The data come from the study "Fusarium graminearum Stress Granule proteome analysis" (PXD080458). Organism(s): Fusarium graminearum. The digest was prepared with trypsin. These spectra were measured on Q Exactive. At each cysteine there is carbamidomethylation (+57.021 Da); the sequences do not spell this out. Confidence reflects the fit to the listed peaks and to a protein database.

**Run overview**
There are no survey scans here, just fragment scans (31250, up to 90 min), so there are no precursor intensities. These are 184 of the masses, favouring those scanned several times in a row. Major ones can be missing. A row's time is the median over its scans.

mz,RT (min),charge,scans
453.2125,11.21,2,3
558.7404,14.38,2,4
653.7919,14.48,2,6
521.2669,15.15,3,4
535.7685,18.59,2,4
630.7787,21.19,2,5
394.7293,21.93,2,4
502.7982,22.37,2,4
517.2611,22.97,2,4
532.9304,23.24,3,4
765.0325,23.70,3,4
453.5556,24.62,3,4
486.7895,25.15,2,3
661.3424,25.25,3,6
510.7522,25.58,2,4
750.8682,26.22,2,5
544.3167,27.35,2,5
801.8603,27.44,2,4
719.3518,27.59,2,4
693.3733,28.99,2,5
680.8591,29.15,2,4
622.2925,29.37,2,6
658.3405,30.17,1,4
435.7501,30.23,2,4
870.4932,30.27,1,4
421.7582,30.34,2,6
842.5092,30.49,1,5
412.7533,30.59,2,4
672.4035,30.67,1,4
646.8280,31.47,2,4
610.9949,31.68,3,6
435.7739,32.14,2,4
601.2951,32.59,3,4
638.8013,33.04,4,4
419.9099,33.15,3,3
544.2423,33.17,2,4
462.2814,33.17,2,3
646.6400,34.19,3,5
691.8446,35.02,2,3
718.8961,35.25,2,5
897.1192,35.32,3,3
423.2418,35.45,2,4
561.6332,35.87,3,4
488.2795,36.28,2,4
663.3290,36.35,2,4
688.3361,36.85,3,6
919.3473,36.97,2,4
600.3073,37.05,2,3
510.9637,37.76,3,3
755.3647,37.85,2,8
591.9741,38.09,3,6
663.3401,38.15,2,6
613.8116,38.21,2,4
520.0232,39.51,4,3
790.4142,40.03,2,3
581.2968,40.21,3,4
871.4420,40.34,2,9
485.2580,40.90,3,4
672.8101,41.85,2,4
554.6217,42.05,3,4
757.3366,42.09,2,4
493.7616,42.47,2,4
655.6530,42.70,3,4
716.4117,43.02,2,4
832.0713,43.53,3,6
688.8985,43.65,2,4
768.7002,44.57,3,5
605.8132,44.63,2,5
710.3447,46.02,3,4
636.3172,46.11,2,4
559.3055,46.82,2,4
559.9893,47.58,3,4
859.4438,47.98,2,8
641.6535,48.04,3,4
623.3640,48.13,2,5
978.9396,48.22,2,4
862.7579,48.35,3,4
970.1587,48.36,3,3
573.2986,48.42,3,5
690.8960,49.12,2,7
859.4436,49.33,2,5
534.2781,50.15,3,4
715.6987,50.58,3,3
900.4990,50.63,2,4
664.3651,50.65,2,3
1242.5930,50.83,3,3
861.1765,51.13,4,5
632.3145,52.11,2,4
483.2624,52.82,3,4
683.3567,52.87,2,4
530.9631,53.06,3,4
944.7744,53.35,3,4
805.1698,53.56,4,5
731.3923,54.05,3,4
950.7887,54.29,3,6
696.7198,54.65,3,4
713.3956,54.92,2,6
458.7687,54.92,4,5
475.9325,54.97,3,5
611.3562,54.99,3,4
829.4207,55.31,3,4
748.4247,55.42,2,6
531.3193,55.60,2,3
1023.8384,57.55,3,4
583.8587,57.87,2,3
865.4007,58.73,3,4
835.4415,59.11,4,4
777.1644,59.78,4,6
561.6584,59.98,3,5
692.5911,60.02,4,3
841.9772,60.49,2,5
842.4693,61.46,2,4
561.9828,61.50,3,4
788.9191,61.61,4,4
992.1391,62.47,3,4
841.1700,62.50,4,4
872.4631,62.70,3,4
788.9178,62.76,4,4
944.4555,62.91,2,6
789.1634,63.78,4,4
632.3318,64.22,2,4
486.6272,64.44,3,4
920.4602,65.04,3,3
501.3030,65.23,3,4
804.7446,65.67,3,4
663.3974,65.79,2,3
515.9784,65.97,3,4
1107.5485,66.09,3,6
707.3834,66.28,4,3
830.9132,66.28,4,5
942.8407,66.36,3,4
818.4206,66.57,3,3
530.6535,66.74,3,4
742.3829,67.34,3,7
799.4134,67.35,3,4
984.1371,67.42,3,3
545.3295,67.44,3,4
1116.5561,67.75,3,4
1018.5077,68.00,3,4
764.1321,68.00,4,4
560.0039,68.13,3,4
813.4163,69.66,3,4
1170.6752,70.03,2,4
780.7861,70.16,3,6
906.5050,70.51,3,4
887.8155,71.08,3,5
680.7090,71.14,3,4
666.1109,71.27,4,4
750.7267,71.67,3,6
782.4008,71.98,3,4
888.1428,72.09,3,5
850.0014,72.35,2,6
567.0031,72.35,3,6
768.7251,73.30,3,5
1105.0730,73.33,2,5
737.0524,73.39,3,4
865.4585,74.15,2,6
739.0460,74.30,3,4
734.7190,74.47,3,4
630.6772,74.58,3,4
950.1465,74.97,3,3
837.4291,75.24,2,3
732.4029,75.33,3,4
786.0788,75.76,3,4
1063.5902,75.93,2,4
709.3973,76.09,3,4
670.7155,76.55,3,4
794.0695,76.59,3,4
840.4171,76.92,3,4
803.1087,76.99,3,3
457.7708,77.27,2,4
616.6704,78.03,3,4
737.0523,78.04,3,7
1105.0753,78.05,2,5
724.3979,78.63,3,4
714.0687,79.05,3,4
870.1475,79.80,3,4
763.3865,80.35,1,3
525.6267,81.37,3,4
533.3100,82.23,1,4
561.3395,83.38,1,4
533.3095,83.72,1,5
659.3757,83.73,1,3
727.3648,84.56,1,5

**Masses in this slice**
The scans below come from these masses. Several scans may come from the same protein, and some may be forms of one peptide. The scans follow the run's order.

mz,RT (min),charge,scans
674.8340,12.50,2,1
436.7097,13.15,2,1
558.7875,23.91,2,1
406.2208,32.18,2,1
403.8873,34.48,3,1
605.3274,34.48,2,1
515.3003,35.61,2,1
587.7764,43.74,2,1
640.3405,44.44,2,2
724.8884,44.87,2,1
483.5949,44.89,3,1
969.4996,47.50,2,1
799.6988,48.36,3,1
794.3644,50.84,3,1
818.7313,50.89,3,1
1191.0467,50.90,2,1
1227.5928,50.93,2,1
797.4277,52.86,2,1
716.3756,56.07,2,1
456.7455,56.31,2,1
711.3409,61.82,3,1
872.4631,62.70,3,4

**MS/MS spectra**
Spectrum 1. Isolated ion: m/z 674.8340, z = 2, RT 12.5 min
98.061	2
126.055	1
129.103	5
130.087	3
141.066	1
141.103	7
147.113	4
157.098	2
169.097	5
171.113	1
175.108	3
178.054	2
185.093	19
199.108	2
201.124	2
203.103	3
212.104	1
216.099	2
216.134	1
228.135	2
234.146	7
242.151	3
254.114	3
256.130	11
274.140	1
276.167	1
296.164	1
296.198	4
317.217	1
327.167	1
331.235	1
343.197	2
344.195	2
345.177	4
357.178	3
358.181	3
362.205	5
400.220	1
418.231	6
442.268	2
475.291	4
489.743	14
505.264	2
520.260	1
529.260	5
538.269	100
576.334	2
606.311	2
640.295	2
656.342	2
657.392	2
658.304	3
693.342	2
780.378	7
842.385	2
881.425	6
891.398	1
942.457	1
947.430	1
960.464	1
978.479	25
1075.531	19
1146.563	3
Possible sequences:
- TTAPPTSSTSPSSK | very high, 99%
From: dolichyl-phosphate beta-glucosyltransferase (FUG_LOCUS356201, A0A2H3FGP1, Gibberella zeae)
Matched peaks: 129.103 is y1-H2O | 130.087 is y1-NH3 | 141.103 is internal-AP-CO | 147.113 is y1 | 169.097 is internal-AP | 171.113 is internal-PT-CO | 175.108 is a2 | 185.093 is b2-H2O | 199.108 is internal-PT | 203.103 is b2 | 216.134 is y2-H2O | 234.146 is y2 | 256.130 is b3-H2O | 274.140 is b3 | 296.164 is internal-PPT | 400.220 is y4-H2O | 418.231 is y4 | 489.743 is y10(2+) | 505.264 is y5 | 529.260 is y11-H2O(2+) | 538.269 is y11(2+) | 606.311 is y6 | 693.342 is y7 | 780.378 is y8 | 881.425 is y9 | 960.464 is y10-H2O | 978.479 is y10 | 1075.531 is y11 | 1146.563 is y12

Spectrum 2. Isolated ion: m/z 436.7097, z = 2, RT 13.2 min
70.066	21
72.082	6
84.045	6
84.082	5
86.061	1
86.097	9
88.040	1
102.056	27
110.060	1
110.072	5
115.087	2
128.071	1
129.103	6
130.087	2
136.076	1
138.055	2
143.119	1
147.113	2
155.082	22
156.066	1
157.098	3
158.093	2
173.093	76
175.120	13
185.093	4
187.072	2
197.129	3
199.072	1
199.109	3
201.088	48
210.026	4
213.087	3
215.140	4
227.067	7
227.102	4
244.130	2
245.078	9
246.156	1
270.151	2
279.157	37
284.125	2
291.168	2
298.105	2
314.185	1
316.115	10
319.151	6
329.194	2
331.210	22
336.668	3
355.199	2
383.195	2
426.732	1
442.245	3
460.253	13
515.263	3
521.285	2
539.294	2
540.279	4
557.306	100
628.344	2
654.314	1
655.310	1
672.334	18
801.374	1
Possible sequences:
- AEDPEGVR | very high, 99%
From: V-type proton ATPase subunit (FUG_LOCUS562326, A0A2H3H1T1, Gibberella zeae)
Matched peaks: 70.066 is imm. P | 72.082 is imm. V | 84.045 is imm. E-H2O | 88.040 is imm. D | 102.056 is imm. E | 129.103 is internal-GV-CO | 157.098 is internal-GV | 158.093 is y1-NH3 | 173.093 is a2 | 175.120 is y1 | 185.093 is internal-DP-CO | 187.072 is internal-EG | 199.109 is internal-PE-CO | 201.088 is b2 | 213.087 is internal-DP | 227.067 is internal-ED-H2O | 227.102 is internal-PE | 245.078 is internal-ED | 270.151 is y5-H2O(2+) | 279.157 is y5(2+) | 284.125 is internal-PEG | 298.105 is b3-H2O | 314.185 is y3-NH3 | 316.115 is b3 | 331.210 is y3 | 336.668 is y6(2+) | 383.195 is internal-PEGV | 442.245 is y4-H2O | 460.253 is y4 | 539.294 is y5-H2O | 540.279 is y5-NH3 | 557.306 is y5 | 655.310 is y6-NH3 | 672.334 is y6 | 801.374 is y7

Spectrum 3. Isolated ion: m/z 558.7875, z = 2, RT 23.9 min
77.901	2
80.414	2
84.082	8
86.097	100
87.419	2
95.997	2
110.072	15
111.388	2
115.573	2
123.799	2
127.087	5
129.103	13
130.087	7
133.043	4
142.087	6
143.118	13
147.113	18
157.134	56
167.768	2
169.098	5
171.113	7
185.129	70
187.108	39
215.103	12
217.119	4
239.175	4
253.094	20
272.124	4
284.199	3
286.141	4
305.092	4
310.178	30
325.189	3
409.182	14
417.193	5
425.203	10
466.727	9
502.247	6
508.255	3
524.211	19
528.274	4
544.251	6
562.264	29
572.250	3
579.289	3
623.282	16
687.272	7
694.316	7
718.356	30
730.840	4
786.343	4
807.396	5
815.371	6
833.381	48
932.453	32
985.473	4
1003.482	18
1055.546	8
Possible sequences:
- LAVDGVHDYK | very high, 99%
From: V-type proton ATPase subunit (FUG_LOCUS562326, A0A2H3H1T1, Gibberella zeae)
Matched peaks: 84.082 is imm. K-NH3 | 86.097 is imm. L/I | 110.072 is imm. H | 129.103 is y1-H2O | 130.087 is y1-NH3 | 143.118 is internal-AV-CO | 147.113 is y1 | 157.134 is a2 | 171.113 is internal-AV | 185.129 is b2 | 187.108 is internal-VD-CO | 215.103 is internal-VD | 253.094 is internal-HD | 272.124 is internal-VDG | 284.199 is b3 | 286.141 is internal-AVD | 310.178 is y2 | 409.182 is internal-DGVH | 417.193 is y7(2+) | 425.203 is y3 | 466.727 is y8(2+) | 502.247 is y9(2+) | 544.251 is y4-H2O | 562.264 is y4 | 718.356 is y6 | 807.396 is b8 | 815.371 is y7-H2O | 833.381 is y7 | 932.453 is y8 | 985.473 is y9-H2O | 1003.482 is y9

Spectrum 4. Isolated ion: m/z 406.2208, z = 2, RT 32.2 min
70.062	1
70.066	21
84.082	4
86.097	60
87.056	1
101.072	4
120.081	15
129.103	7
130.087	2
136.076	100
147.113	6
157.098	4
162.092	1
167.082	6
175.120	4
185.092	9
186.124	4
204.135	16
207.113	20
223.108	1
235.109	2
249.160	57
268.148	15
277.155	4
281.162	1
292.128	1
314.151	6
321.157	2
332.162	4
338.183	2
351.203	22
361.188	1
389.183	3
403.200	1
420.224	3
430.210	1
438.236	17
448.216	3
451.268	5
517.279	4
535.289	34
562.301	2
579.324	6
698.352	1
Possible sequences:
- LYPSFGK | very high, 99%
From: V-type proton ATPase subunit (FUG_LOCUS562326, A0A2H3H1T1, Gibberella zeae)
Matched peaks: 70.066 is imm. P | 84.082 is imm. K-NH3 | 86.097 is imm. L/I | 120.081 is imm. F | 129.103 is y1-H2O | 130.087 is y1-NH3 | 136.076 is imm. Y | 147.113 is y1 | 157.098 is internal-PS-CO | 167.082 is internal-PS-H2O | 185.092 is internal-PS | 186.124 is y2-H2O | 204.135 is y2 | 207.113 is internal-SF-CO | 235.109 is internal-SF | 249.160 is a2 | 268.148 is y5(2+) | 277.155 is b2 | 292.128 is internal-SFG | 314.151 is internal-PSF-H2O | 332.162 is internal-PSF | 351.203 is y3 | 389.183 is internal-PSFG | 420.224 is y4-H2O | 438.236 is y4 | 517.279 is y5-H2O | 535.289 is y5 | 698.352 is y6

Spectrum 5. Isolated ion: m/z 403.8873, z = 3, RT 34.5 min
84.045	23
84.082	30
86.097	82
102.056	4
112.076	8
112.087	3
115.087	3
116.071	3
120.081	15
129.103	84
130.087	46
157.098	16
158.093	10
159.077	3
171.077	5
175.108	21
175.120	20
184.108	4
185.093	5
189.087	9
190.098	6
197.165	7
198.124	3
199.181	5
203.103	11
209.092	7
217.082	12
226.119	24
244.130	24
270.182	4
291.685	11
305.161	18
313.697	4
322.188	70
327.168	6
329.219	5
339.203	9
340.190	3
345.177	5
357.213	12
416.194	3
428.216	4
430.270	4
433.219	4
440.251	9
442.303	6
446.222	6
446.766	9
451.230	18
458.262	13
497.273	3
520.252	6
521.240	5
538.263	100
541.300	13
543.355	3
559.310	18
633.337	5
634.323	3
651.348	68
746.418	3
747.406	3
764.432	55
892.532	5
Possible sequences:
- TTDKLISEFR | very high, 99%
From: V-type proton ATPase subunit (FUG_LOCUS562326, A0A2H3H1T1, Gibberella zeae)
Matched peaks: 84.045 is imm. E-H2O | 84.082 is imm. K-NH3 | 86.097 is imm. L/I | 102.056 is imm. E | 112.087 is imm. R-NH3 | 120.081 is imm. F | 158.093 is y1-NH3 | 175.108 is a2 | 175.120 is y1 | 185.093 is b2-H2O | 189.087 is internal-TD-CO | 203.103 is b2 | 217.082 is internal-TD | 226.119 is y3(2+) | 244.130 is internal-DK | 305.161 is y2-NH3 | 322.188 is y2 | 327.168 is internal-TDK-H2O | 345.177 is internal-TDK | 357.213 is internal-DKL | 428.216 is b4-H2O | 433.219 is y3-H2O | 442.303 is internal-KLIS | 446.222 is b4 | 446.766 is y7(2+) | 451.230 is y3 | 458.262 is internal-TDKL | 520.252 is y4-H2O | 521.240 is y4-NH3 | 538.263 is y4 | 541.300 is b5-H2O | 559.310 is b5 | 633.337 is y5-H2O | 634.323 is y5-NH3 | 651.348 is y5 | 746.418 is y6-H2O | 747.406 is y6-NH3 | 764.432 is y6 | 892.532 is y7

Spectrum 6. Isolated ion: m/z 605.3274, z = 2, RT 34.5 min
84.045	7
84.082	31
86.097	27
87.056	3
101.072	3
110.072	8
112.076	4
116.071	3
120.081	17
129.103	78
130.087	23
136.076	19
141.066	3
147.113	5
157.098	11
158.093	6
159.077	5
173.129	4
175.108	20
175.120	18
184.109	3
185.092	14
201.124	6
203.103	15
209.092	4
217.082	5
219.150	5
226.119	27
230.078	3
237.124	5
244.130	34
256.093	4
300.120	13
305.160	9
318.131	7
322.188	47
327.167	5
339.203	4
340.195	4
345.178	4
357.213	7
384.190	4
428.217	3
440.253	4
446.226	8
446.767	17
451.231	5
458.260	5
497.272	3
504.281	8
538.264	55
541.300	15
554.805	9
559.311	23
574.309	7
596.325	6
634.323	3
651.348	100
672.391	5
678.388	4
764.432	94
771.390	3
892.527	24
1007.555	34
Same neutral mass as scan 5, at another charge and at about the same time. Recurring here: that scan's y1, y2, y3, y4, y5, y6, y7 and y7(2+).
Possible sequences:
- TTDKLISEFR | very high, 99%
From: V-type proton ATPase subunit (FUG_LOCUS562326, A0A2H3H1T1, Gibberella zeae)
Matched peaks: 84.045 is imm. E-H2O | 84.082 is imm. K-NH3 | 86.097 is imm. L/I | 120.081 is imm. F | 158.093 is y1-NH3 | 173.129 is internal-IS-CO | 175.108 is a2 | 175.120 is y1 | 185.092 is b2-H2O | 201.124 is internal-IS | 203.103 is b2 | 217.082 is internal-TD | 244.130 is internal-DK | 300.120 is b3-H2O | 305.160 is y2-NH3 | 318.131 is b3 | 322.188 is y2 | 327.167 is internal-TDK-H2O | 345.178 is internal-TDK | 357.213 is internal-DKL | 428.217 is b4-H2O | 446.226 is b4 | 446.767 is y7(2+) | 451.231 is y3 | 458.260 is internal-TDKL | 504.281 is y8(2+) | 538.264 is y4 | 541.300 is b5-H2O | 554.805 is y9(2+) | 559.311 is b5 | 596.325 is p-H2O(2+) | 634.323 is y5-NH3 | 651.348 is y5 | 672.391 is b6 | 764.432 is y6 | 892.527 is y7 | 1007.555 is y8

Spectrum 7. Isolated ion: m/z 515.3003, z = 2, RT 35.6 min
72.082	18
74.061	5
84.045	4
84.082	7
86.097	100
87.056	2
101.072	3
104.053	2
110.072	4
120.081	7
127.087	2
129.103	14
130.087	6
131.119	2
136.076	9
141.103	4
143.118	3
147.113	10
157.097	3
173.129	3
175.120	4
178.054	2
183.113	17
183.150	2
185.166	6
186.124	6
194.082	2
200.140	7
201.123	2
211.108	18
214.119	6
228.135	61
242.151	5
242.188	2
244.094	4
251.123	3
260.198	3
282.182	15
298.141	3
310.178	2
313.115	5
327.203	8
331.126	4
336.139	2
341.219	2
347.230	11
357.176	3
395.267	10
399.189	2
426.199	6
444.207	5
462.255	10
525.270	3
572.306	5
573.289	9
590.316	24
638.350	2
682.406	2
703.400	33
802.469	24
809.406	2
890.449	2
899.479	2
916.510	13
Possible sequences:
- LNVIQDSIK | very high, 99%
From: dolichyl-phosphate beta-glucosyltransferase (FUG_LOCUS356201, A0A2H3FGP1, Gibberella zeae)
Matched peaks: 72.082 is imm. V | 84.045 is imm. Q-NH3 | 84.082 is imm. K-NH3 | 86.097 is imm. L/I | 87.056 is imm. N | 101.072 is imm. Q | 129.103 is y1-H2O | 130.087 is y1-NH3 | 147.113 is y1 | 173.129 is internal-SI-CO | 183.113 is internal-SI-H2O | 186.124 is internal-NV-CO | 200.140 is a2 | 201.123 is internal-SI | 211.108 is b2-NH3 | 214.119 is internal-NV | 228.135 is b2 | 242.151 is internal-IQ | 242.188 is y2-H2O | 244.094 is internal-QD | 260.198 is y2 | 310.178 is b3-NH3 | 313.115 is internal-QDS-H2O | 327.203 is b3 | 331.126 is internal-QDS | 341.219 is internal-VIQ | 347.230 is y3 | 357.176 is internal-IQD | 444.207 is internal-IQDS | 462.255 is y4 | 572.306 is y5-H2O | 573.289 is y5-NH3 | 590.316 is y5 | 703.400 is y6 | 802.469 is y7 | 899.479 is y8-NH3 | 916.510 is y8

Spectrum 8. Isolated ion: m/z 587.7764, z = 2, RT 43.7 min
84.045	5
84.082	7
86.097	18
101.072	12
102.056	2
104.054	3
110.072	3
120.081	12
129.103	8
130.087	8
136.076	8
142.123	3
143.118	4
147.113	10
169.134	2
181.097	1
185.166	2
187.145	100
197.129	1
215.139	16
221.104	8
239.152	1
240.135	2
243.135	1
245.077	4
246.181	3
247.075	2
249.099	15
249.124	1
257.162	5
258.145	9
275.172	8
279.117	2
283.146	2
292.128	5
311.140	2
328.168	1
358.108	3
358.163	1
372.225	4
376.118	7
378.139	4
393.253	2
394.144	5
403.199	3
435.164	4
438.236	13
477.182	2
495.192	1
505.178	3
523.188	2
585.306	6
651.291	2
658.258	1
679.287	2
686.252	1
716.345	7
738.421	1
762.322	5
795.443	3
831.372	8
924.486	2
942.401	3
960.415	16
Possible sequences:
- TLEDMFYQK | very high, 99%
From: V-type proton ATPase subunit (FUG_LOCUS562326, A0A2H3H1T1, Gibberella zeae)
Matched peaks: 84.045 is imm. E-H2O | 84.082 is imm. K-NH3 | 86.097 is imm. L/I | 101.072 is imm. Q | 102.056 is imm. E | 104.054 is imm. M | 120.081 is imm. F | 129.103 is y1-H2O | 130.087 is y1-NH3 | 136.076 is imm. Y | 147.113 is y1 | 187.145 is a2 | 197.129 is b2-H2O | 215.139 is b2 | 243.135 is internal-LE | 245.077 is internal-ED | 247.075 is internal-DM | 257.162 is y2-H2O | 258.145 is y2-NH3 | 275.172 is y2 | 279.117 is internal-MF | 283.146 is internal-FY-CO | 292.128 is internal-YQ | 311.140 is internal-FY | 358.108 is internal-EDM-H2O | 358.163 is internal-LED | 376.118 is internal-EDM | 394.144 is internal-DMF | 438.236 is y3 | 523.188 is internal-EDMF | 585.306 is y4 | 716.345 is y5 | 831.372 is y6 | 942.401 is y7-H2O | 960.415 is y7

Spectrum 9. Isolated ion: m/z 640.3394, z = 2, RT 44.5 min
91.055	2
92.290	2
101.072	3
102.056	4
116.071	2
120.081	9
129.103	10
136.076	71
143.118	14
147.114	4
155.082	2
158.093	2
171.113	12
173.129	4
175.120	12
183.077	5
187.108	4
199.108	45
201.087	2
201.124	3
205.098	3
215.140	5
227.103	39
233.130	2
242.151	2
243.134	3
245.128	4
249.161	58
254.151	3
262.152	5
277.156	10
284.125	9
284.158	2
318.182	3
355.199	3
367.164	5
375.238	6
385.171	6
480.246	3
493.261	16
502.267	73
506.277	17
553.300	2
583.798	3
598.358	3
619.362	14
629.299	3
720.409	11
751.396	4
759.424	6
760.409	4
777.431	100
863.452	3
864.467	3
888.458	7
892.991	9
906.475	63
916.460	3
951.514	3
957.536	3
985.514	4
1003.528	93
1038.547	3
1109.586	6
Possible sequences:
- LYPEGTLMLSR | very high, 99%
From: V-type proton ATPase subunit (FUG_LOCUS562326, A0A2H3H1T1, Gibberella zeae)
Matched peaks: 102.056 is imm. E | 136.076 is imm. Y | 158.093 is y1-NH3 | 173.129 is internal-LS-CO | 175.120 is y1 | 199.108 is internal-PE-CO | 201.124 is internal-LS | 215.140 is internal-TL | 227.103 is internal-PE | 245.128 is y2-NH3 | 249.161 is a2 | 262.152 is y2 | 277.156 is b2 | 284.125 is internal-PEG | 375.238 is y3 | 385.171 is internal-PEGT | 493.261 is y9-H2O(2+) | 502.267 is y9(2+) | 506.277 is y4 | 583.798 is y10(2+) | 619.362 is y5 | 629.299 is internal-PEGTLM | 720.409 is y6 | 759.424 is y7-H2O | 760.409 is y7-NH3 | 777.431 is y7 | 888.458 is y8-H2O | 906.475 is y8 | 985.514 is y9-H2O | 1003.528 is y9

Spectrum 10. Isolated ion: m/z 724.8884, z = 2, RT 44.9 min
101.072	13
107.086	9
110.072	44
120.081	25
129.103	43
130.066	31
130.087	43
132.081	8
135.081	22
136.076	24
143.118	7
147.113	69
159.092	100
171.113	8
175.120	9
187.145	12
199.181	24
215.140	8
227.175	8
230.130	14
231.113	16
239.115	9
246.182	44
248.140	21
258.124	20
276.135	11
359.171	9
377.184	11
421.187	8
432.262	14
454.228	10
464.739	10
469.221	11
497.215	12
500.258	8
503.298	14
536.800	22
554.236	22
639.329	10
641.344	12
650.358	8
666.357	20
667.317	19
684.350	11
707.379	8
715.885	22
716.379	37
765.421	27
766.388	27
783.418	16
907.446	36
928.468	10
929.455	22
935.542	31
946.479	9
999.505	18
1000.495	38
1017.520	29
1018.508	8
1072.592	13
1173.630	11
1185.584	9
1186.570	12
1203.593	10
Possible sequences:
- QFTHGIVYAWVK | very high, 99%
From: V-type proton ATPase subunit (FUG_LOCUS562326, A0A2H3H1T1, Gibberella zeae)
Matched peaks: 101.072 is a1 | 110.072 is imm. H | 120.081 is imm. F | 129.103 is y1-H2O | 130.087 is y1-NH3 | 136.076 is imm. Y | 143.118 is internal-GI-CO | 147.113 is y1 | 159.092 is imm. W | 171.113 is internal-GI | 239.115 is internal-TH | 246.182 is y2 | 248.140 is a2 | 258.124 is b2-H2O | 276.135 is b2 | 359.171 is b3-H2O | 377.184 is b3 | 421.187 is internal-YAW | 432.262 is y3 | 464.739 is b8-H2O(2+) | 497.215 is b4-NH3 | 500.258 is b9-H2O(2+) | 503.298 is y4 | 536.800 is y9(2+) | 554.236 is b5-NH3 | 666.357 is y5 | 667.317 is b6-NH3 | 684.350 is b6 | 715.885 is p-H2O(2+) | 716.379 is p-NH3(2+) | 765.421 is y6 | 766.388 is b7-NH3 | 783.418 is b7 | 928.468 is b8-H2O | 929.455 is b8-NH3 | 935.542 is y8 | 946.479 is b8 | 999.505 is b9-H2O | 1000.495 is b9-NH3 | 1017.520 is b9 | 1072.592 is y9 | 1173.630 is y10 | 1185.584 is b10-H2O | 1186.570 is b10-NH3 | 1203.593 is b10

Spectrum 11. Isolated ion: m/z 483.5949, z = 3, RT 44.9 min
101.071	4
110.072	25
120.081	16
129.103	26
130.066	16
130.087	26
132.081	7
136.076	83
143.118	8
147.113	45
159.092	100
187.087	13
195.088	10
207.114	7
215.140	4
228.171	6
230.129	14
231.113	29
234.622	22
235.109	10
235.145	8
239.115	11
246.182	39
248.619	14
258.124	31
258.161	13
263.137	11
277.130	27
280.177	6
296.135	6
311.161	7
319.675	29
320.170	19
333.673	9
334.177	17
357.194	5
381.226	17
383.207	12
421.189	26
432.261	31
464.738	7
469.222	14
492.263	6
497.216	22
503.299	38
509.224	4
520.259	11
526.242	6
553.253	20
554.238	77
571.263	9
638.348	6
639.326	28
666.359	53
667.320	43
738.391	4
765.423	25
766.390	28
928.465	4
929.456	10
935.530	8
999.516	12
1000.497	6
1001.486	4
Same neutral mass as scan 10, in a different charge state and at about the same time. Recurring here: scan 10's y1, y2, y3, y4, y5, y6 and y8.
Possible sequences:
- QFTHGIVYAWVK | very high, 99%
From: V-type proton ATPase subunit (FUG_LOCUS562326, A0A2H3H1T1, Gibberella zeae)
Matched peaks: 101.071 is a1 | 110.072 is imm. H | 120.081 is imm. F | 129.103 is y1-H2O | 130.087 is y1-NH3 | 136.076 is imm. Y | 147.113 is y1 | 159.092 is imm. W | 195.088 is internal-HG | 207.114 is internal-YA-CO | 228.171 is y2-H2O | 235.109 is internal-YA | 235.145 is internal-VY-CO | 239.115 is internal-TH | 246.182 is y2 | 248.619 is b4-H2O(2+) | 258.124 is b2-H2O | 263.137 is internal-VY | 277.130 is b5-H2O(2+) | 296.135 is internal-THG | 333.673 is b6-H2O(2+) | 334.177 is internal-VYA | 357.194 is internal-AWV | 383.207 is b7-H2O(2+) | 421.189 is internal-YAW | 432.261 is y3 | 464.738 is b8-H2O(2+) | 497.216 is b4-NH3 | 503.299 is y4 | 520.259 is internal-VYAW | 553.253 is b5-H2O | 554.238 is b5-NH3 | 571.263 is b5 | 666.359 is y5 | 667.320 is b6-NH3 | 765.423 is y6 | 766.390 is b7-NH3 | 928.465 is b8-H2O | 929.456 is b8-NH3 | 935.530 is y8 | 999.516 is b9-H2O | 1000.497 is b9-NH3

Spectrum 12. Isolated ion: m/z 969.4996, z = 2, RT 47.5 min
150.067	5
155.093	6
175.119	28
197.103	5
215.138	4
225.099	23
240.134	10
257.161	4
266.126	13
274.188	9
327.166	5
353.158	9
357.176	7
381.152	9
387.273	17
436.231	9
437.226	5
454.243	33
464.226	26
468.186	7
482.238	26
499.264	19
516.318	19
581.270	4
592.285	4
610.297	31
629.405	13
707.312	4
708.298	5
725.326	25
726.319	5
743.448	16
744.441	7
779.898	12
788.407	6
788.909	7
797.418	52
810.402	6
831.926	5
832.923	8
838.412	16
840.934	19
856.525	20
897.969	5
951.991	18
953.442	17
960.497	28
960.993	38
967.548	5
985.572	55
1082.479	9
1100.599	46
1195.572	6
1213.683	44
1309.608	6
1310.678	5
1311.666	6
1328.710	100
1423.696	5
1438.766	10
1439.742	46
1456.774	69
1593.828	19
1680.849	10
Possible sequences:
- GSLSHQDLDELNIEIVR | very high, 99%
From: V-type proton ATPase subunit (FUG_LOCUS562326, A0A2H3H1T1, Gibberella zeae)
Matched peaks: 175.119 is y1 | 197.103 is internal-SH-CO | 225.099 is internal-SH | 240.134 is b3-H2O | 257.161 is y2-NH3 | 266.126 is internal-HQ | 274.188 is y2 | 327.166 is b4-H2O | 353.158 is internal-SHQ | 357.176 is internal-QDL | 381.152 is internal-HQD | 387.273 is y3 | 454.243 is a5 | 464.226 is b5-H2O | 468.186 is internal-SHQD | 482.238 is b5 | 516.318 is y4 | 592.285 is b6-H2O | 610.297 is b6 | 629.405 is y5 | 707.312 is b7-H2O | 708.298 is b7-NH3 | 725.326 is b7 | 743.448 is y6 | 788.407 is y13-H2O(2+) | 788.909 is y13-NH3(2+) | 797.418 is y13(2+) | 831.926 is y14-H2O(2+) | 838.412 is b8 | 840.934 is y14(2+) | 856.525 is y7 | 953.442 is b9 | 960.497 is p-H2O(2+) | 960.993 is p-NH3(2+) | 985.572 is y8 | 1082.479 is b10 | 1100.599 is y9 | 1195.572 is b11 | 1213.683 is y10 | 1309.608 is b12 | 1328.710 is y11 | 1438.766 is y12-H2O | 1439.742 is y12-NH3 | 1456.774 is y12 | 1593.828 is y13 | 1680.849 is y14

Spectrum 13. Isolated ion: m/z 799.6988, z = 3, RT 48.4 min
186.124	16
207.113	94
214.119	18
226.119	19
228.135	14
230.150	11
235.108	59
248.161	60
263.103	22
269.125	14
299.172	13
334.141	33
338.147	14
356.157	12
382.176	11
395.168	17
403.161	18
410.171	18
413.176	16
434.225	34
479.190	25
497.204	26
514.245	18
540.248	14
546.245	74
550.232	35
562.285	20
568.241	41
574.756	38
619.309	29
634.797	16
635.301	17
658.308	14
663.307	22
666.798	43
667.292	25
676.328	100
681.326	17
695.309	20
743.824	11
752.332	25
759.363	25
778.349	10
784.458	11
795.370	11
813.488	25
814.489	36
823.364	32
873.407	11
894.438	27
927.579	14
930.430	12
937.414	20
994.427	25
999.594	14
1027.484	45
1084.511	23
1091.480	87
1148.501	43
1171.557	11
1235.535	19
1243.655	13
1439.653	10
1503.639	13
Possible sequences:
- SFFDAINVGGGPSGPGNM[Oxidation]GGGAGETK | very high, 99%
From: V-type proton ATPase subunit (FUG_LOCUS562326, A0A2H3H1T1, Gibberella zeae)
Matched peaks: 186.124 is internal-NV-CO | 207.113 is a2 | 214.119 is internal-NV | 228.135 is internal-IN | 230.150 is y2-H2O | 235.108 is b2 | 248.161 is y2 | 263.103 is internal-FD | 269.125 is internal-PGN | 299.172 is internal-AIN | 334.141 is internal-FDA | 382.176 is b3 | 410.171 is internal-FFD | 434.225 is y4 | 479.190 is b4-H2O | 497.204 is b4 | 514.245 is y12-CH4SO(2+) | 540.248 is a5 | 546.245 is y12(2+) | 550.232 is b5-H2O | 562.285 is y6 | 568.241 is b5 | 574.756 is y13(2+) | 619.309 is y7 | 634.797 is y15-CH4SO(2+) | 635.301 is y15-CH4SO(2+) M+1 | 663.307 is y16-CH4SO(2+) | 666.798 is y15(2+) | 676.328 is y8 | 681.326 is b6 | 695.309 is y16(2+) | 743.824 is y18-NH3(2+) | 752.332 is y18(2+) | 759.363 is y9-CH4SO | 778.349 is b7-NH3 | 795.370 is b7 | 823.364 is y9 | 873.407 is y10-CH4SO | 894.438 is b8 | 930.430 is y11-CH4SO | 937.414 is y10 | 994.427 is y11 | 1027.484 is y12-CH4SO | 1084.511 is y13-CH4SO | 1091.480 is y12 | 1148.501 is y13 | 1235.535 is y14 | 1439.653 is y18-CH4SO

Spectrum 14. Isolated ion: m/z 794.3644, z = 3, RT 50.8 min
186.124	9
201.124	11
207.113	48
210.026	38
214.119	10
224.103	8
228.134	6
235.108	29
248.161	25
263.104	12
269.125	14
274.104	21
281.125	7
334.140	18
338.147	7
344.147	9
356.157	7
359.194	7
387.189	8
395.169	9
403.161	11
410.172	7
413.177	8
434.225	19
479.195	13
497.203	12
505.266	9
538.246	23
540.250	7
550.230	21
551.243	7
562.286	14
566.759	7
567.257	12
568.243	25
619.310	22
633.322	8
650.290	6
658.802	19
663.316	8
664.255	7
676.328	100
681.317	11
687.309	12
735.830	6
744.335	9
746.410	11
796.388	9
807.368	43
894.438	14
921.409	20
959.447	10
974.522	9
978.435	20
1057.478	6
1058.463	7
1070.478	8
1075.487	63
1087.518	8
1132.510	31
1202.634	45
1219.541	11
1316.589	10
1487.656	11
Compared with scan 13, the neutral mass is about 16.00 Da lighter. Recurring here: that scan's b4, b5, b8, y2, y4, y6, y7 and y8. Moved by the same mass, divided by the ion's charge: that scan's y9 to 807.368, y10 to 921.409, y11 to 978.435, y12 to 1075.487, y12(2+) to 538.246.
Possible sequences:
- SFFDAINVGGGPSGPGNMGGGAGETK | very high, 99%
From: V-type proton ATPase subunit (FUG_LOCUS562326, A0A2H3H1T1, Gibberella zeae)
Matched peaks: 186.124 is internal-NV-CO | 207.113 is a2 | 214.119 is internal-NV | 228.134 is internal-IN | 235.108 is b2 | 248.161 is y2 | 263.104 is internal-FD | 269.125 is internal-PGN | 334.140 is internal-FDA | 359.194 is y3-H2O | 410.172 is internal-FFD | 434.225 is y4 | 479.195 is b4-H2O | 497.203 is b4 | 505.266 is y5 | 538.246 is y12(2+) | 540.250 is a5 | 550.230 is b5-H2O | 562.286 is y6 | 566.759 is y13(2+) | 568.243 is b5 | 619.310 is y7 | 650.290 is y15-NH3(2+) | 658.802 is y15(2+) | 663.316 is b6-H2O | 676.328 is y8 | 687.309 is y16(2+) | 744.335 is y18(2+) | 807.368 is y9 | 894.438 is b8 | 921.409 is y10 | 978.435 is y11 | 1057.478 is y12-H2O | 1058.463 is y12-NH3 | 1075.487 is y12 | 1132.510 is y13 | 1219.541 is y14 | 1316.589 is y15 | 1487.656 is y18

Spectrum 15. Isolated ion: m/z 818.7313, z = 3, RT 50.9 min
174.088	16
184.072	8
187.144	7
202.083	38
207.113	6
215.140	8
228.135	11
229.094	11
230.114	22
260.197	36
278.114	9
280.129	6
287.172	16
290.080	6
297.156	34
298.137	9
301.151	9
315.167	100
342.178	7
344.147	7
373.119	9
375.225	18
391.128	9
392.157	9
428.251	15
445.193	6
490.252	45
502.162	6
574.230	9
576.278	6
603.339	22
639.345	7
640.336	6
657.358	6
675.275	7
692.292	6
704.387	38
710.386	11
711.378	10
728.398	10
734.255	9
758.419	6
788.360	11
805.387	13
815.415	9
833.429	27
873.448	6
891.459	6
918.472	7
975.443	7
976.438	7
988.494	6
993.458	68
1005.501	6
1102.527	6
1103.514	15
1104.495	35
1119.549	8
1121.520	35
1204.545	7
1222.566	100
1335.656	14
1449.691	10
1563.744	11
Possible sequences:
- NSLLTGAAYNNLTQCETIDDLK | very high, 99%
From: V-type proton ATPase subunit (FUG_LOCUS562326, A0A2H3H1T1, Gibberella zeae)
Matched peaks: 174.088 is a2 | 184.072 is b2-H2O | 187.144 is internal-LT-CO | 202.083 is b2 | 215.140 is internal-LT | 228.135 is internal-NL | 229.094 is internal-NN | 230.114 is internal-TQ | 260.197 is y2 | 278.114 is internal-YN | 287.172 is a3 | 290.080 is internal-CE | 297.156 is b3-H2O | 298.137 is b3-NH3 | 301.151 is internal-TGAA | 315.167 is b3 | 342.178 is internal-NNL | 344.147 is internal-IDD | 373.119 is internal-CET-H2O | 375.225 is y3 | 391.128 is internal-CET | 392.157 is internal-YNN | 428.251 is b4 | 445.193 is internal-TIDD | 490.252 is y4 | 603.339 is y5 | 639.345 is b7-H2O | 640.336 is b7-NH3 | 657.358 is b7 | 704.387 is y6 | 710.386 is b8-H2O | 728.398 is b8 | 815.415 is y7-H2O | 833.429 is y7 | 873.448 is b9-H2O | 891.459 is b9 | 975.443 is y8-H2O | 976.438 is y8-NH3 | 993.458 is y8 | 1005.501 is b10 | 1102.527 is b11-NH3 | 1103.514 is y9-H2O | 1104.495 is y9-NH3 | 1119.549 is b11 | 1121.520 is y9 | 1204.545 is y10-H2O | 1222.566 is y10 | 1335.656 is y11 | 1449.691 is y12 | 1563.744 is y13

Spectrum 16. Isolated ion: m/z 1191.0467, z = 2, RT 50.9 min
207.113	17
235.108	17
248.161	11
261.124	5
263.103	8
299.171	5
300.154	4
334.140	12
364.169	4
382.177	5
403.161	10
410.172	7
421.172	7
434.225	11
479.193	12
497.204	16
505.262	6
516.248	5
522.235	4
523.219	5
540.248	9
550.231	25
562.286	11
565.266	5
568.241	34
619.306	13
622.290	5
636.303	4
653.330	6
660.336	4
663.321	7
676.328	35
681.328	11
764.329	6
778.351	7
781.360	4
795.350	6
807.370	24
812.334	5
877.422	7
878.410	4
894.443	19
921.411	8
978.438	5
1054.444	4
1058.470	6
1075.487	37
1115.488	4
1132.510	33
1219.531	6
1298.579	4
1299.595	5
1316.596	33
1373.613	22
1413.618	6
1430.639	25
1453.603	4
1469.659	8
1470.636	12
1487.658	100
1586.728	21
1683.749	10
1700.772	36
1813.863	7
The same neutral mass as scan 14, at another charge and at about the same time. The peaks in common include that scan's y9, y10, y11, y12, y13, y14, y15 and y18.
Possible sequences:
- SFFDAINVGGGPSGPGNMGGGAGETK | very high, 99%
From: V-type proton ATPase subunit (FUG_LOCUS562326, A0A2H3H1T1, Gibberella zeae)
Matched peaks: 207.113 is a2 | 235.108 is b2 | 248.161 is y2 | 263.103 is internal-FD | 299.171 is internal-AIN | 300.154 is internal-DAI | 334.140 is internal-FDA | 364.169 is b3-H2O | 382.177 is b3 | 410.172 is internal-FFD | 434.225 is y4 | 479.193 is b4-H2O | 497.204 is b4 | 505.262 is y5 | 540.248 is a5 | 550.231 is b5-H2O | 562.286 is y6 | 568.241 is b5 | 619.306 is y7 | 653.330 is a6 | 663.321 is b6-H2O | 676.328 is y8 | 681.328 is b6 | 778.351 is b7-NH3 | 807.370 is y9 | 894.443 is b8 | 921.411 is y10 | 978.438 is y11 | 1058.470 is y12-NH3 | 1075.487 is y12 | 1115.488 is y13-NH3 | 1132.510 is y13 | 1219.531 is y14 | 1298.579 is y15-H2O | 1316.596 is y15 | 1373.613 is y16 | 1413.618 is y17-NH3 | 1430.639 is y17 | 1469.659 is y18-H2O | 1470.636 is y18-NH3 | 1487.658 is y18 | 1586.728 is y19 | 1683.749 is y20-NH3 | 1700.772 is y20 | 1813.863 is y21

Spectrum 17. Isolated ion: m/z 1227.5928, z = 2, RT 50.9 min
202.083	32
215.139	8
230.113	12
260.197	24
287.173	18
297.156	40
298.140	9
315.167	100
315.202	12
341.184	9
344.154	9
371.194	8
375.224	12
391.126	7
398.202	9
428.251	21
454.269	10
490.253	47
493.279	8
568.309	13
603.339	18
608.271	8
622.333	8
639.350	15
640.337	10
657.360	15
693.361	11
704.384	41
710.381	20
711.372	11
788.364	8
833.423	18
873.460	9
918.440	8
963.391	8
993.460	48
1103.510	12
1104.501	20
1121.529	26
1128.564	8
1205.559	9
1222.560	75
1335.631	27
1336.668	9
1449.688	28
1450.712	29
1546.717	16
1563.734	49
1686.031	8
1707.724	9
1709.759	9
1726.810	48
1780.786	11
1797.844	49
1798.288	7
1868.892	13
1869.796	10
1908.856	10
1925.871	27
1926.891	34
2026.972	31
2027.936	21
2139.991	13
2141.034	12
The same neutral mass as scan 15, in a different charge state and at about the same time. The peaks in common include that scan's y6, y7, y8, y9, y10, y11, y12 and y13.
Possible sequences:
- NSLLTGAAYNNLTQCETIDDLK | very high, 99%
From: V-type proton ATPase subunit (FUG_LOCUS562326, A0A2H3H1T1, Gibberella zeae)
Matched peaks: 202.083 is b2 | 215.139 is internal-LT | 230.113 is internal-TQ | 260.197 is y2 | 287.173 is a3 | 297.156 is b3-H2O | 298.140 is b3-NH3 | 315.167 is b3 | 375.224 is y3 | 391.126 is internal-CET | 428.251 is b4 | 490.253 is y4 | 568.309 is b6-H2O | 603.339 is y5 | 639.350 is b7-H2O | 640.337 is b7-NH3 | 657.360 is b7 | 704.384 is y6 | 710.381 is b8-H2O | 711.372 is b8-NH3 | 833.423 is y7 | 873.460 is b9-H2O | 993.460 is y8 | 1103.510 is y9-H2O | 1104.501 is y9-NH3 | 1121.529 is y9 | 1205.559 is y10-NH3 | 1222.560 is y10 | 1335.631 is y11 | 1449.688 is y12 | 1546.717 is y13-NH3 | 1563.734 is y13 | 1709.759 is y14-NH3 | 1726.810 is y14 | 1780.786 is y15-NH3 | 1797.844 is y15 | 1868.892 is y16 | 1908.856 is y17-NH3 | 1925.871 is y17 | 1926.891 is y17 M+1 | 2026.972 is y18 | 2139.991 is y19

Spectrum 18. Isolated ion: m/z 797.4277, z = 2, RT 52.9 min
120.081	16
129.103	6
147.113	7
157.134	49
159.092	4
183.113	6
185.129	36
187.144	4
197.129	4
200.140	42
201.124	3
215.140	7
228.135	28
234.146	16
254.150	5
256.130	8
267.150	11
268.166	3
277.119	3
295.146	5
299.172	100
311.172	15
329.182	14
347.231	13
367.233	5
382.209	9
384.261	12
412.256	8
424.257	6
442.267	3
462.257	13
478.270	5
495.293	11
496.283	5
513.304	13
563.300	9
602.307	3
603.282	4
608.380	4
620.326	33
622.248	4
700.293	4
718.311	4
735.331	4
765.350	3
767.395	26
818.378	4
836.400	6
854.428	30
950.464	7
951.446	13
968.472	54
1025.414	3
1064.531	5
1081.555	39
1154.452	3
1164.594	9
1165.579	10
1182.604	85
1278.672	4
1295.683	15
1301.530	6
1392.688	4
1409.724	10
Possible sequences:
- AINITLNSFGTDLSK | very high, 99%
From: V-type proton ATPase subunit (FUG_LOCUS562326, A0A2H3H1T1, Gibberella zeae)
Matched peaks: 120.081 is imm. F | 129.103 is y1-H2O | 147.113 is y1 | 157.134 is a2 | 183.113 is internal-LS-H2O | 185.129 is b2 | 187.144 is internal-IT-CO | 197.129 is internal-IT-H2O | 200.140 is internal-IN-CO | 201.124 is internal-LS | 215.140 is internal-IT | 228.135 is internal-IN | 234.146 is y2 | 299.172 is b3 | 311.172 is internal-NIT-H2O | 329.182 is internal-NIT | 347.231 is y3 | 384.261 is a4 | 412.256 is b4 | 442.267 is internal-INIT | 462.257 is y4 | 495.293 is b5-H2O | 496.283 is b5-NH3 | 513.304 is b5 | 563.300 is y5 | 608.380 is b6-H2O | 620.326 is y6 | 767.395 is y7 | 854.428 is y8 | 950.464 is y9-H2O | 951.446 is y9-NH3 | 968.472 is y9 | 1064.531 is y10-NH3 | 1081.555 is y10 | 1164.594 is y11-H2O | 1165.579 is y11-NH3 | 1182.604 is y11 | 1278.672 is y12-NH3 | 1295.683 is y12 | 1409.724 is y13

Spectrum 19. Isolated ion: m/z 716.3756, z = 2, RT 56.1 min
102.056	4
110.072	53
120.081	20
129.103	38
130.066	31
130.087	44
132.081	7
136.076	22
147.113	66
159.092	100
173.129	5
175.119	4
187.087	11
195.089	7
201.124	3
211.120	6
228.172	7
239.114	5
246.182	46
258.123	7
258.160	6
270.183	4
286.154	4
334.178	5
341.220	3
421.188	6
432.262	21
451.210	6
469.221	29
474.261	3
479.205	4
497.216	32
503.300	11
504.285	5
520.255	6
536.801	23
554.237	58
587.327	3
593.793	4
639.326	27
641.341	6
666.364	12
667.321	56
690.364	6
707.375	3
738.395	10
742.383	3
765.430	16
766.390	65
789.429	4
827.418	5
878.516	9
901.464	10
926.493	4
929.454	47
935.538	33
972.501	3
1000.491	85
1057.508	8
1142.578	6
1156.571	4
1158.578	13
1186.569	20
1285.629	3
Against scan 10, this peptide measures about 17.03 Da lighter. Shared peaks include scan 10's y1, y2, y3, y4, y5, y6, y8 and y9(2+). Shifted by that mass: scan 10's b6 to 667.321, b7 to 766.390, b8 to 929.454, b9 to 1000.491, b10 to 1186.569.
Possible sequences:
- [Gln->pyro-Glu]-QFTHGIVYAWVK | very high, 99%
From: V-type proton ATPase subunit (FUG_LOCUS562326, A0A2H3H1T1, Gibberella zeae)
Matched peaks: 110.072 is imm. H | 120.081 is imm. F | 129.103 is y1-H2O | 130.087 is y1-NH3 | 136.076 is imm. Y | 147.113 is y1 | 159.092 is imm. W | 195.089 is internal-HG | 211.120 is internal-TH-CO | 228.172 is y2-H2O | 239.114 is internal-TH | 246.182 is y2 | 258.123 is internal-AW | 258.160 is internal-WV-CO | 270.183 is internal-GIV | 286.154 is internal-WV | 334.178 is internal-VYA | 421.188 is internal-YAW | 432.262 is y3 | 469.221 is a4 | 479.205 is b4-H2O | 497.216 is b4 | 503.300 is y4 | 520.255 is internal-VYAW | 536.801 is y9(2+) | 554.237 is b5 | 587.327 is y10(2+) | 593.793 is b10(2+) | 639.326 is a6 | 666.364 is y5 | 667.321 is b6 | 707.375 is p-H2O(2+) | 738.395 is a7 | 765.430 is y6 | 766.390 is b7 | 878.516 is y7 | 901.464 is a8 | 929.454 is b8 | 935.538 is y8 | 972.501 is a9 | 1000.491 is b9 | 1158.578 is a10 | 1186.569 is b10 | 1285.629 is b11

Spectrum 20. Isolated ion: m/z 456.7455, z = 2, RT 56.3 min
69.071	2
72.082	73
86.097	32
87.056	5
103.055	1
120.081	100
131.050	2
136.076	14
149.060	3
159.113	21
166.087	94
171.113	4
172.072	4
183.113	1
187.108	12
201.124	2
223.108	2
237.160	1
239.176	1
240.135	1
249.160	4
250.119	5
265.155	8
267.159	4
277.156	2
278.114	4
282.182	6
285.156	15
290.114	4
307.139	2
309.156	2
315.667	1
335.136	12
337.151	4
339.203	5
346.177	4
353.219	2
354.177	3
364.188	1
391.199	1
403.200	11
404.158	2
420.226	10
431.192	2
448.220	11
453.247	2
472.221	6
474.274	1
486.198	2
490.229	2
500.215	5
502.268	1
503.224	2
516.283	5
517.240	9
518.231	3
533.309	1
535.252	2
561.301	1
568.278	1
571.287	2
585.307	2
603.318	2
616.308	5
Possible sequences:
- IGNYISVF | very high, 99%
From: V-type proton ATPase subunit (FUG_LOCUS562326, A0A2H3H1T1, Gibberella zeae)
Matched peaks: 72.082 is imm. V | 86.097 is imm. L/I | 87.056 is imm. N | 120.081 is imm. F | 136.076 is imm. Y | 159.113 is internal-SV-CO | 166.087 is y1 | 171.113 is b2 | 172.072 is internal-GN | 183.113 is internal-IS-H2O | 187.108 is internal-SV | 201.124 is internal-IS | 249.160 is internal-YI-CO | 250.119 is internal-NY-CO | 265.155 is y2 | 277.156 is internal-YI | 278.114 is internal-NY | 285.156 is b3 | 335.136 is internal-GNY | 346.177 is internal-YIS-H2O | 364.188 is internal-YIS | 391.199 is internal-NYI | 420.226 is a4 | 431.192 is b4-NH3 | 448.220 is b4 | 533.309 is a5 | 561.301 is b5

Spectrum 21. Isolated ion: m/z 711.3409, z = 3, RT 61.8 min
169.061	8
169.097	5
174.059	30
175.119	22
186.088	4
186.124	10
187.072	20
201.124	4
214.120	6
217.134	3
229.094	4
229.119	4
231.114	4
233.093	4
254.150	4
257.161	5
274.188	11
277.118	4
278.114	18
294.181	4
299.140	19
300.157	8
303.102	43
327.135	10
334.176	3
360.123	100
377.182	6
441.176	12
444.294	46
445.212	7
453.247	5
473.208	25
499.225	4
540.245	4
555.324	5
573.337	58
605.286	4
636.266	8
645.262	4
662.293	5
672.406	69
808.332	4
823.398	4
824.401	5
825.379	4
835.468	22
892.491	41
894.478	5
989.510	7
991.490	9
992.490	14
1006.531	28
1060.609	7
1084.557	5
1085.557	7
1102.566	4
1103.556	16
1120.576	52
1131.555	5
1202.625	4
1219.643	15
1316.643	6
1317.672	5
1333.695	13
Possible sequences:
- [Acetyl]-MEGLYYNVNNGYVEGIVR | very high, 99%
From: V-type proton ATPase subunit (FUG_LOCUS562326, A0A2H3H1T1, Gibberella zeae)
Matched peaks: 169.061 is internal-EG-H2O | 174.059 is b1 | 175.119 is y1 | 186.124 is internal-NV-CO | 187.072 is internal-EG | 201.124 is internal-VE-CO | 214.120 is internal-NV | 229.094 is internal-NN | 229.119 is internal-VE | 257.161 is y2-NH3 | 274.188 is y2 | 278.114 is internal-YN | 299.140 is internal-YY-CO | 300.157 is internal-EGL | 303.102 is b2 | 327.135 is internal-YY | 334.176 is internal-GLY | 360.123 is b3 | 377.182 is internal-YNV | 441.176 is internal-YYN | 444.294 is y4 | 445.212 is a4 | 473.208 is b4 | 540.245 is internal-YYNV | 555.324 is y5-H2O | 573.337 is y5 | 636.266 is b5 | 672.406 is y6 | 835.468 is y7 | 892.491 is y8 | 989.510 is y9-NH3 | 1006.531 is y9 | 1102.566 is y10-H2O | 1103.556 is y10-NH3 | 1120.576 is y10 | 1202.625 is y11-NH3 | 1219.643 is y11 | 1333.695 is y12

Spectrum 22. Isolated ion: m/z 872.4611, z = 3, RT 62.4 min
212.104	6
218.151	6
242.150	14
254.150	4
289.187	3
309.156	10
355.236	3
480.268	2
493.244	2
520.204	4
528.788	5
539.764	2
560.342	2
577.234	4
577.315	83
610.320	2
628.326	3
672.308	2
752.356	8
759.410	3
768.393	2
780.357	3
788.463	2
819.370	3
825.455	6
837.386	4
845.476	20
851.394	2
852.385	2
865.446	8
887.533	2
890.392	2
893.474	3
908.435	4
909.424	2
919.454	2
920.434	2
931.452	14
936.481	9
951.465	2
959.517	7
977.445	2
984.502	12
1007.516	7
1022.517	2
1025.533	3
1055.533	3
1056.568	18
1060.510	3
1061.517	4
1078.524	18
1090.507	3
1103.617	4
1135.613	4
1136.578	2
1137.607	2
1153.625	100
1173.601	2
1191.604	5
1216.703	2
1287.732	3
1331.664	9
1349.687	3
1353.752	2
Possible sequences:
- LQLGPSYGDFLASLPPNPSTSALAAK | very high, 99%
From: V-type proton ATPase subunit (FUG_LOCUS562326, A0A2H3H1T1, Gibberella zeae)
Matched peaks: 212.104 is internal-PN | 218.151 is y2 | 242.150 is b2 | 289.187 is y3 | 309.156 is internal-PPN | 355.236 is b3 | 480.268 is y10(2+) | 493.244 is internal-PPNPS | 520.204 is internal-PSYGD | 528.788 is y11(2+) | 560.342 is y6 | 577.315 is y12(2+) | 759.410 is b7 | 845.476 is y9 | 931.452 is b9 | 959.517 is y10 | 1056.568 is y11 | 1060.510 is b10-H2O | 1078.524 is b10 | 1135.613 is y12-H2O | 1153.625 is y12 | 1173.601 is b11-H2O | 1191.604 is b11 | 1331.664 is b13-H2O | 1349.687 is b13 | 1353.752 is y14

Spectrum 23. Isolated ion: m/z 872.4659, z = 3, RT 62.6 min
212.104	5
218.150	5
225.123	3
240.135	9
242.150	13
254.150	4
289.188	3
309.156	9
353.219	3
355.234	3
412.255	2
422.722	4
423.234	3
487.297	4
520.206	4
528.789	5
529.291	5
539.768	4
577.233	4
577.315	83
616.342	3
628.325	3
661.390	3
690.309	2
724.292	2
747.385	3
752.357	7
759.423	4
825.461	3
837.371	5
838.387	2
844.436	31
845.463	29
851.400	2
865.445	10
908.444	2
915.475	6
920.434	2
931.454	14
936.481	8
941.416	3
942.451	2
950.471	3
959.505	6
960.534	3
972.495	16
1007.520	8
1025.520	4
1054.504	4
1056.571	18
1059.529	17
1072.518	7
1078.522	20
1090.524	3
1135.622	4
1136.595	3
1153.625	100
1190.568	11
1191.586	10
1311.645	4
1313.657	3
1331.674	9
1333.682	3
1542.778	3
Same precursor as scan 22 and at about the same time. Recurring here: scan 22's b9, b10, y2, y3, y11, y11(2+), y12 and y12(2+).
Possible sequences:
- LQLGPSYGDFLASLPPNPSTSALAAK | very high, 99%
From: V-type proton ATPase subunit (FUG_LOCUS562326, A0A2H3H1T1, Gibberella zeae)
Matched peaks: 212.104 is internal-PN | 218.150 is y2 | 225.123 is b2-NH3 | 242.150 is b2 | 289.188 is y3 | 309.156 is internal-PPN | 355.234 is b3 | 412.255 is b4 | 520.206 is internal-PSYGD | 528.789 is y11(2+) | 529.291 is y11(2+) M+1 | 577.315 is y12(2+) | 661.390 is y7 | 931.454 is b9 | 1056.571 is y11 | 1078.522 is b10 | 1135.622 is y12-H2O | 1136.595 is y12-NH3 | 1153.625 is y12 | 1331.674 is b13-H2O | 1542.778 is b15-NH3

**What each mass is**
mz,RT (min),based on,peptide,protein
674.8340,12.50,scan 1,TTAPPTSSTSPSSK,dolichyl-phosphate beta-glucosyltransferase (A0A2H3FGP1)
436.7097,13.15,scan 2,AEDPEGVR,V-type proton ATPase subunit (A0A2H3H1T1)
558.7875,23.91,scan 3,LAVDGVHDYK,V-type proton ATPase subunit (A0A2H3H1T1)
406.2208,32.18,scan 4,LYPSFGK,V-type proton ATPase subunit (A0A2H3H1T1)
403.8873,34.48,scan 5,TTDKLISEFR,V-type proton ATPase subunit (A0A2H3H1T1)
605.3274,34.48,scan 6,TTDKLISEFR,V-type proton ATPase subunit (A0A2H3H1T1)
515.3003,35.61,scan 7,LNVIQDSIK,dolichyl-phosphate beta-glucosyltransferase (A0A2H3FGP1)
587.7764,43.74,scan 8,TLEDMFYQK,V-type proton ATPase subunit (A0A2H3H1T1)
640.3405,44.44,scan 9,LYPEGTLMLSR,V-type proton ATPase subunit (A0A2H3H1T1)
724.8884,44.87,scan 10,QFTHGIVYAWVK,V-type proton ATPase subunit (A0A2H3H1T1)
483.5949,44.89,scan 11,QFTHGIVYAWVK,V-type proton ATPase subunit (A0A2H3H1T1)
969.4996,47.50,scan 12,GSLSHQDLDELNIEIVR,V-type proton ATPase subunit (A0A2H3H1T1)
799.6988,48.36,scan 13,SFFDAINVGGGPSGPGNM[Oxidation]GGGAGETK,V-type proton ATPase subunit (A0A2H3H1T1)
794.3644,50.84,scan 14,SFFDAINVGGGPSGPGNMGGGAGETK,V-type proton ATPase subunit (A0A2H3H1T1)
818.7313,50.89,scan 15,NSLLTGAAYNNLTQCETIDDLK,V-type proton ATPase subunit (A0A2H3H1T1)
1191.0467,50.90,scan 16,SFFDAINVGGGPSGPGNMGGGAGETK,V-type proton ATPase subunit (A0A2H3H1T1)
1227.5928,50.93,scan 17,NSLLTGAAYNNLTQCETIDDLK,V-type proton ATPase subunit (A0A2H3H1T1)
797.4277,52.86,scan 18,AINITLNSFGTDLSK,V-type proton ATPase subunit (A0A2H3H1T1)
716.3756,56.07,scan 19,[Gln->pyro-Glu]-QFTHGIVYAWVK,V-type proton ATPase subunit (A0A2H3H1T1)
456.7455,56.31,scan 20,IGNYISVF,V-type proton ATPase subunit (A0A2H3H1T1)
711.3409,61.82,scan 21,[Acetyl]-MEGLYYNVNNGYVEGIVR,V-type proton ATPase subunit (A0A2H3H1T1)
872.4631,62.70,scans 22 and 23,LQLGPSYGDFLASLPPNPSTSALAAK,V-type proton ATPase subunit (A0A2H3H1T1)

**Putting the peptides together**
- Scans 1 and 7: 2 peptides of dolichyl-phosphate beta-glucosyltransferase (FUG_LOCUS356201, A0A2H3FGP1, Gibberella zeae). These scans cover residues 149-162 and 384-392 of its 414 residues.
- Scans 2, 3, 4, 5, 6, 8, 9, 10, 11, 12, 13, 14, 15, 16, 17, 18, 19, 20, 21, 22 and 23: 14 peptides of V-type proton ATPase subunit (FUG_LOCUS562326, A0A2H3H1T1, Gibberella zeae). These scans cover residues 1-18, 22-79, 162-178, 220-234, 240-310, 322-333 and 357-364 of its 364 residues.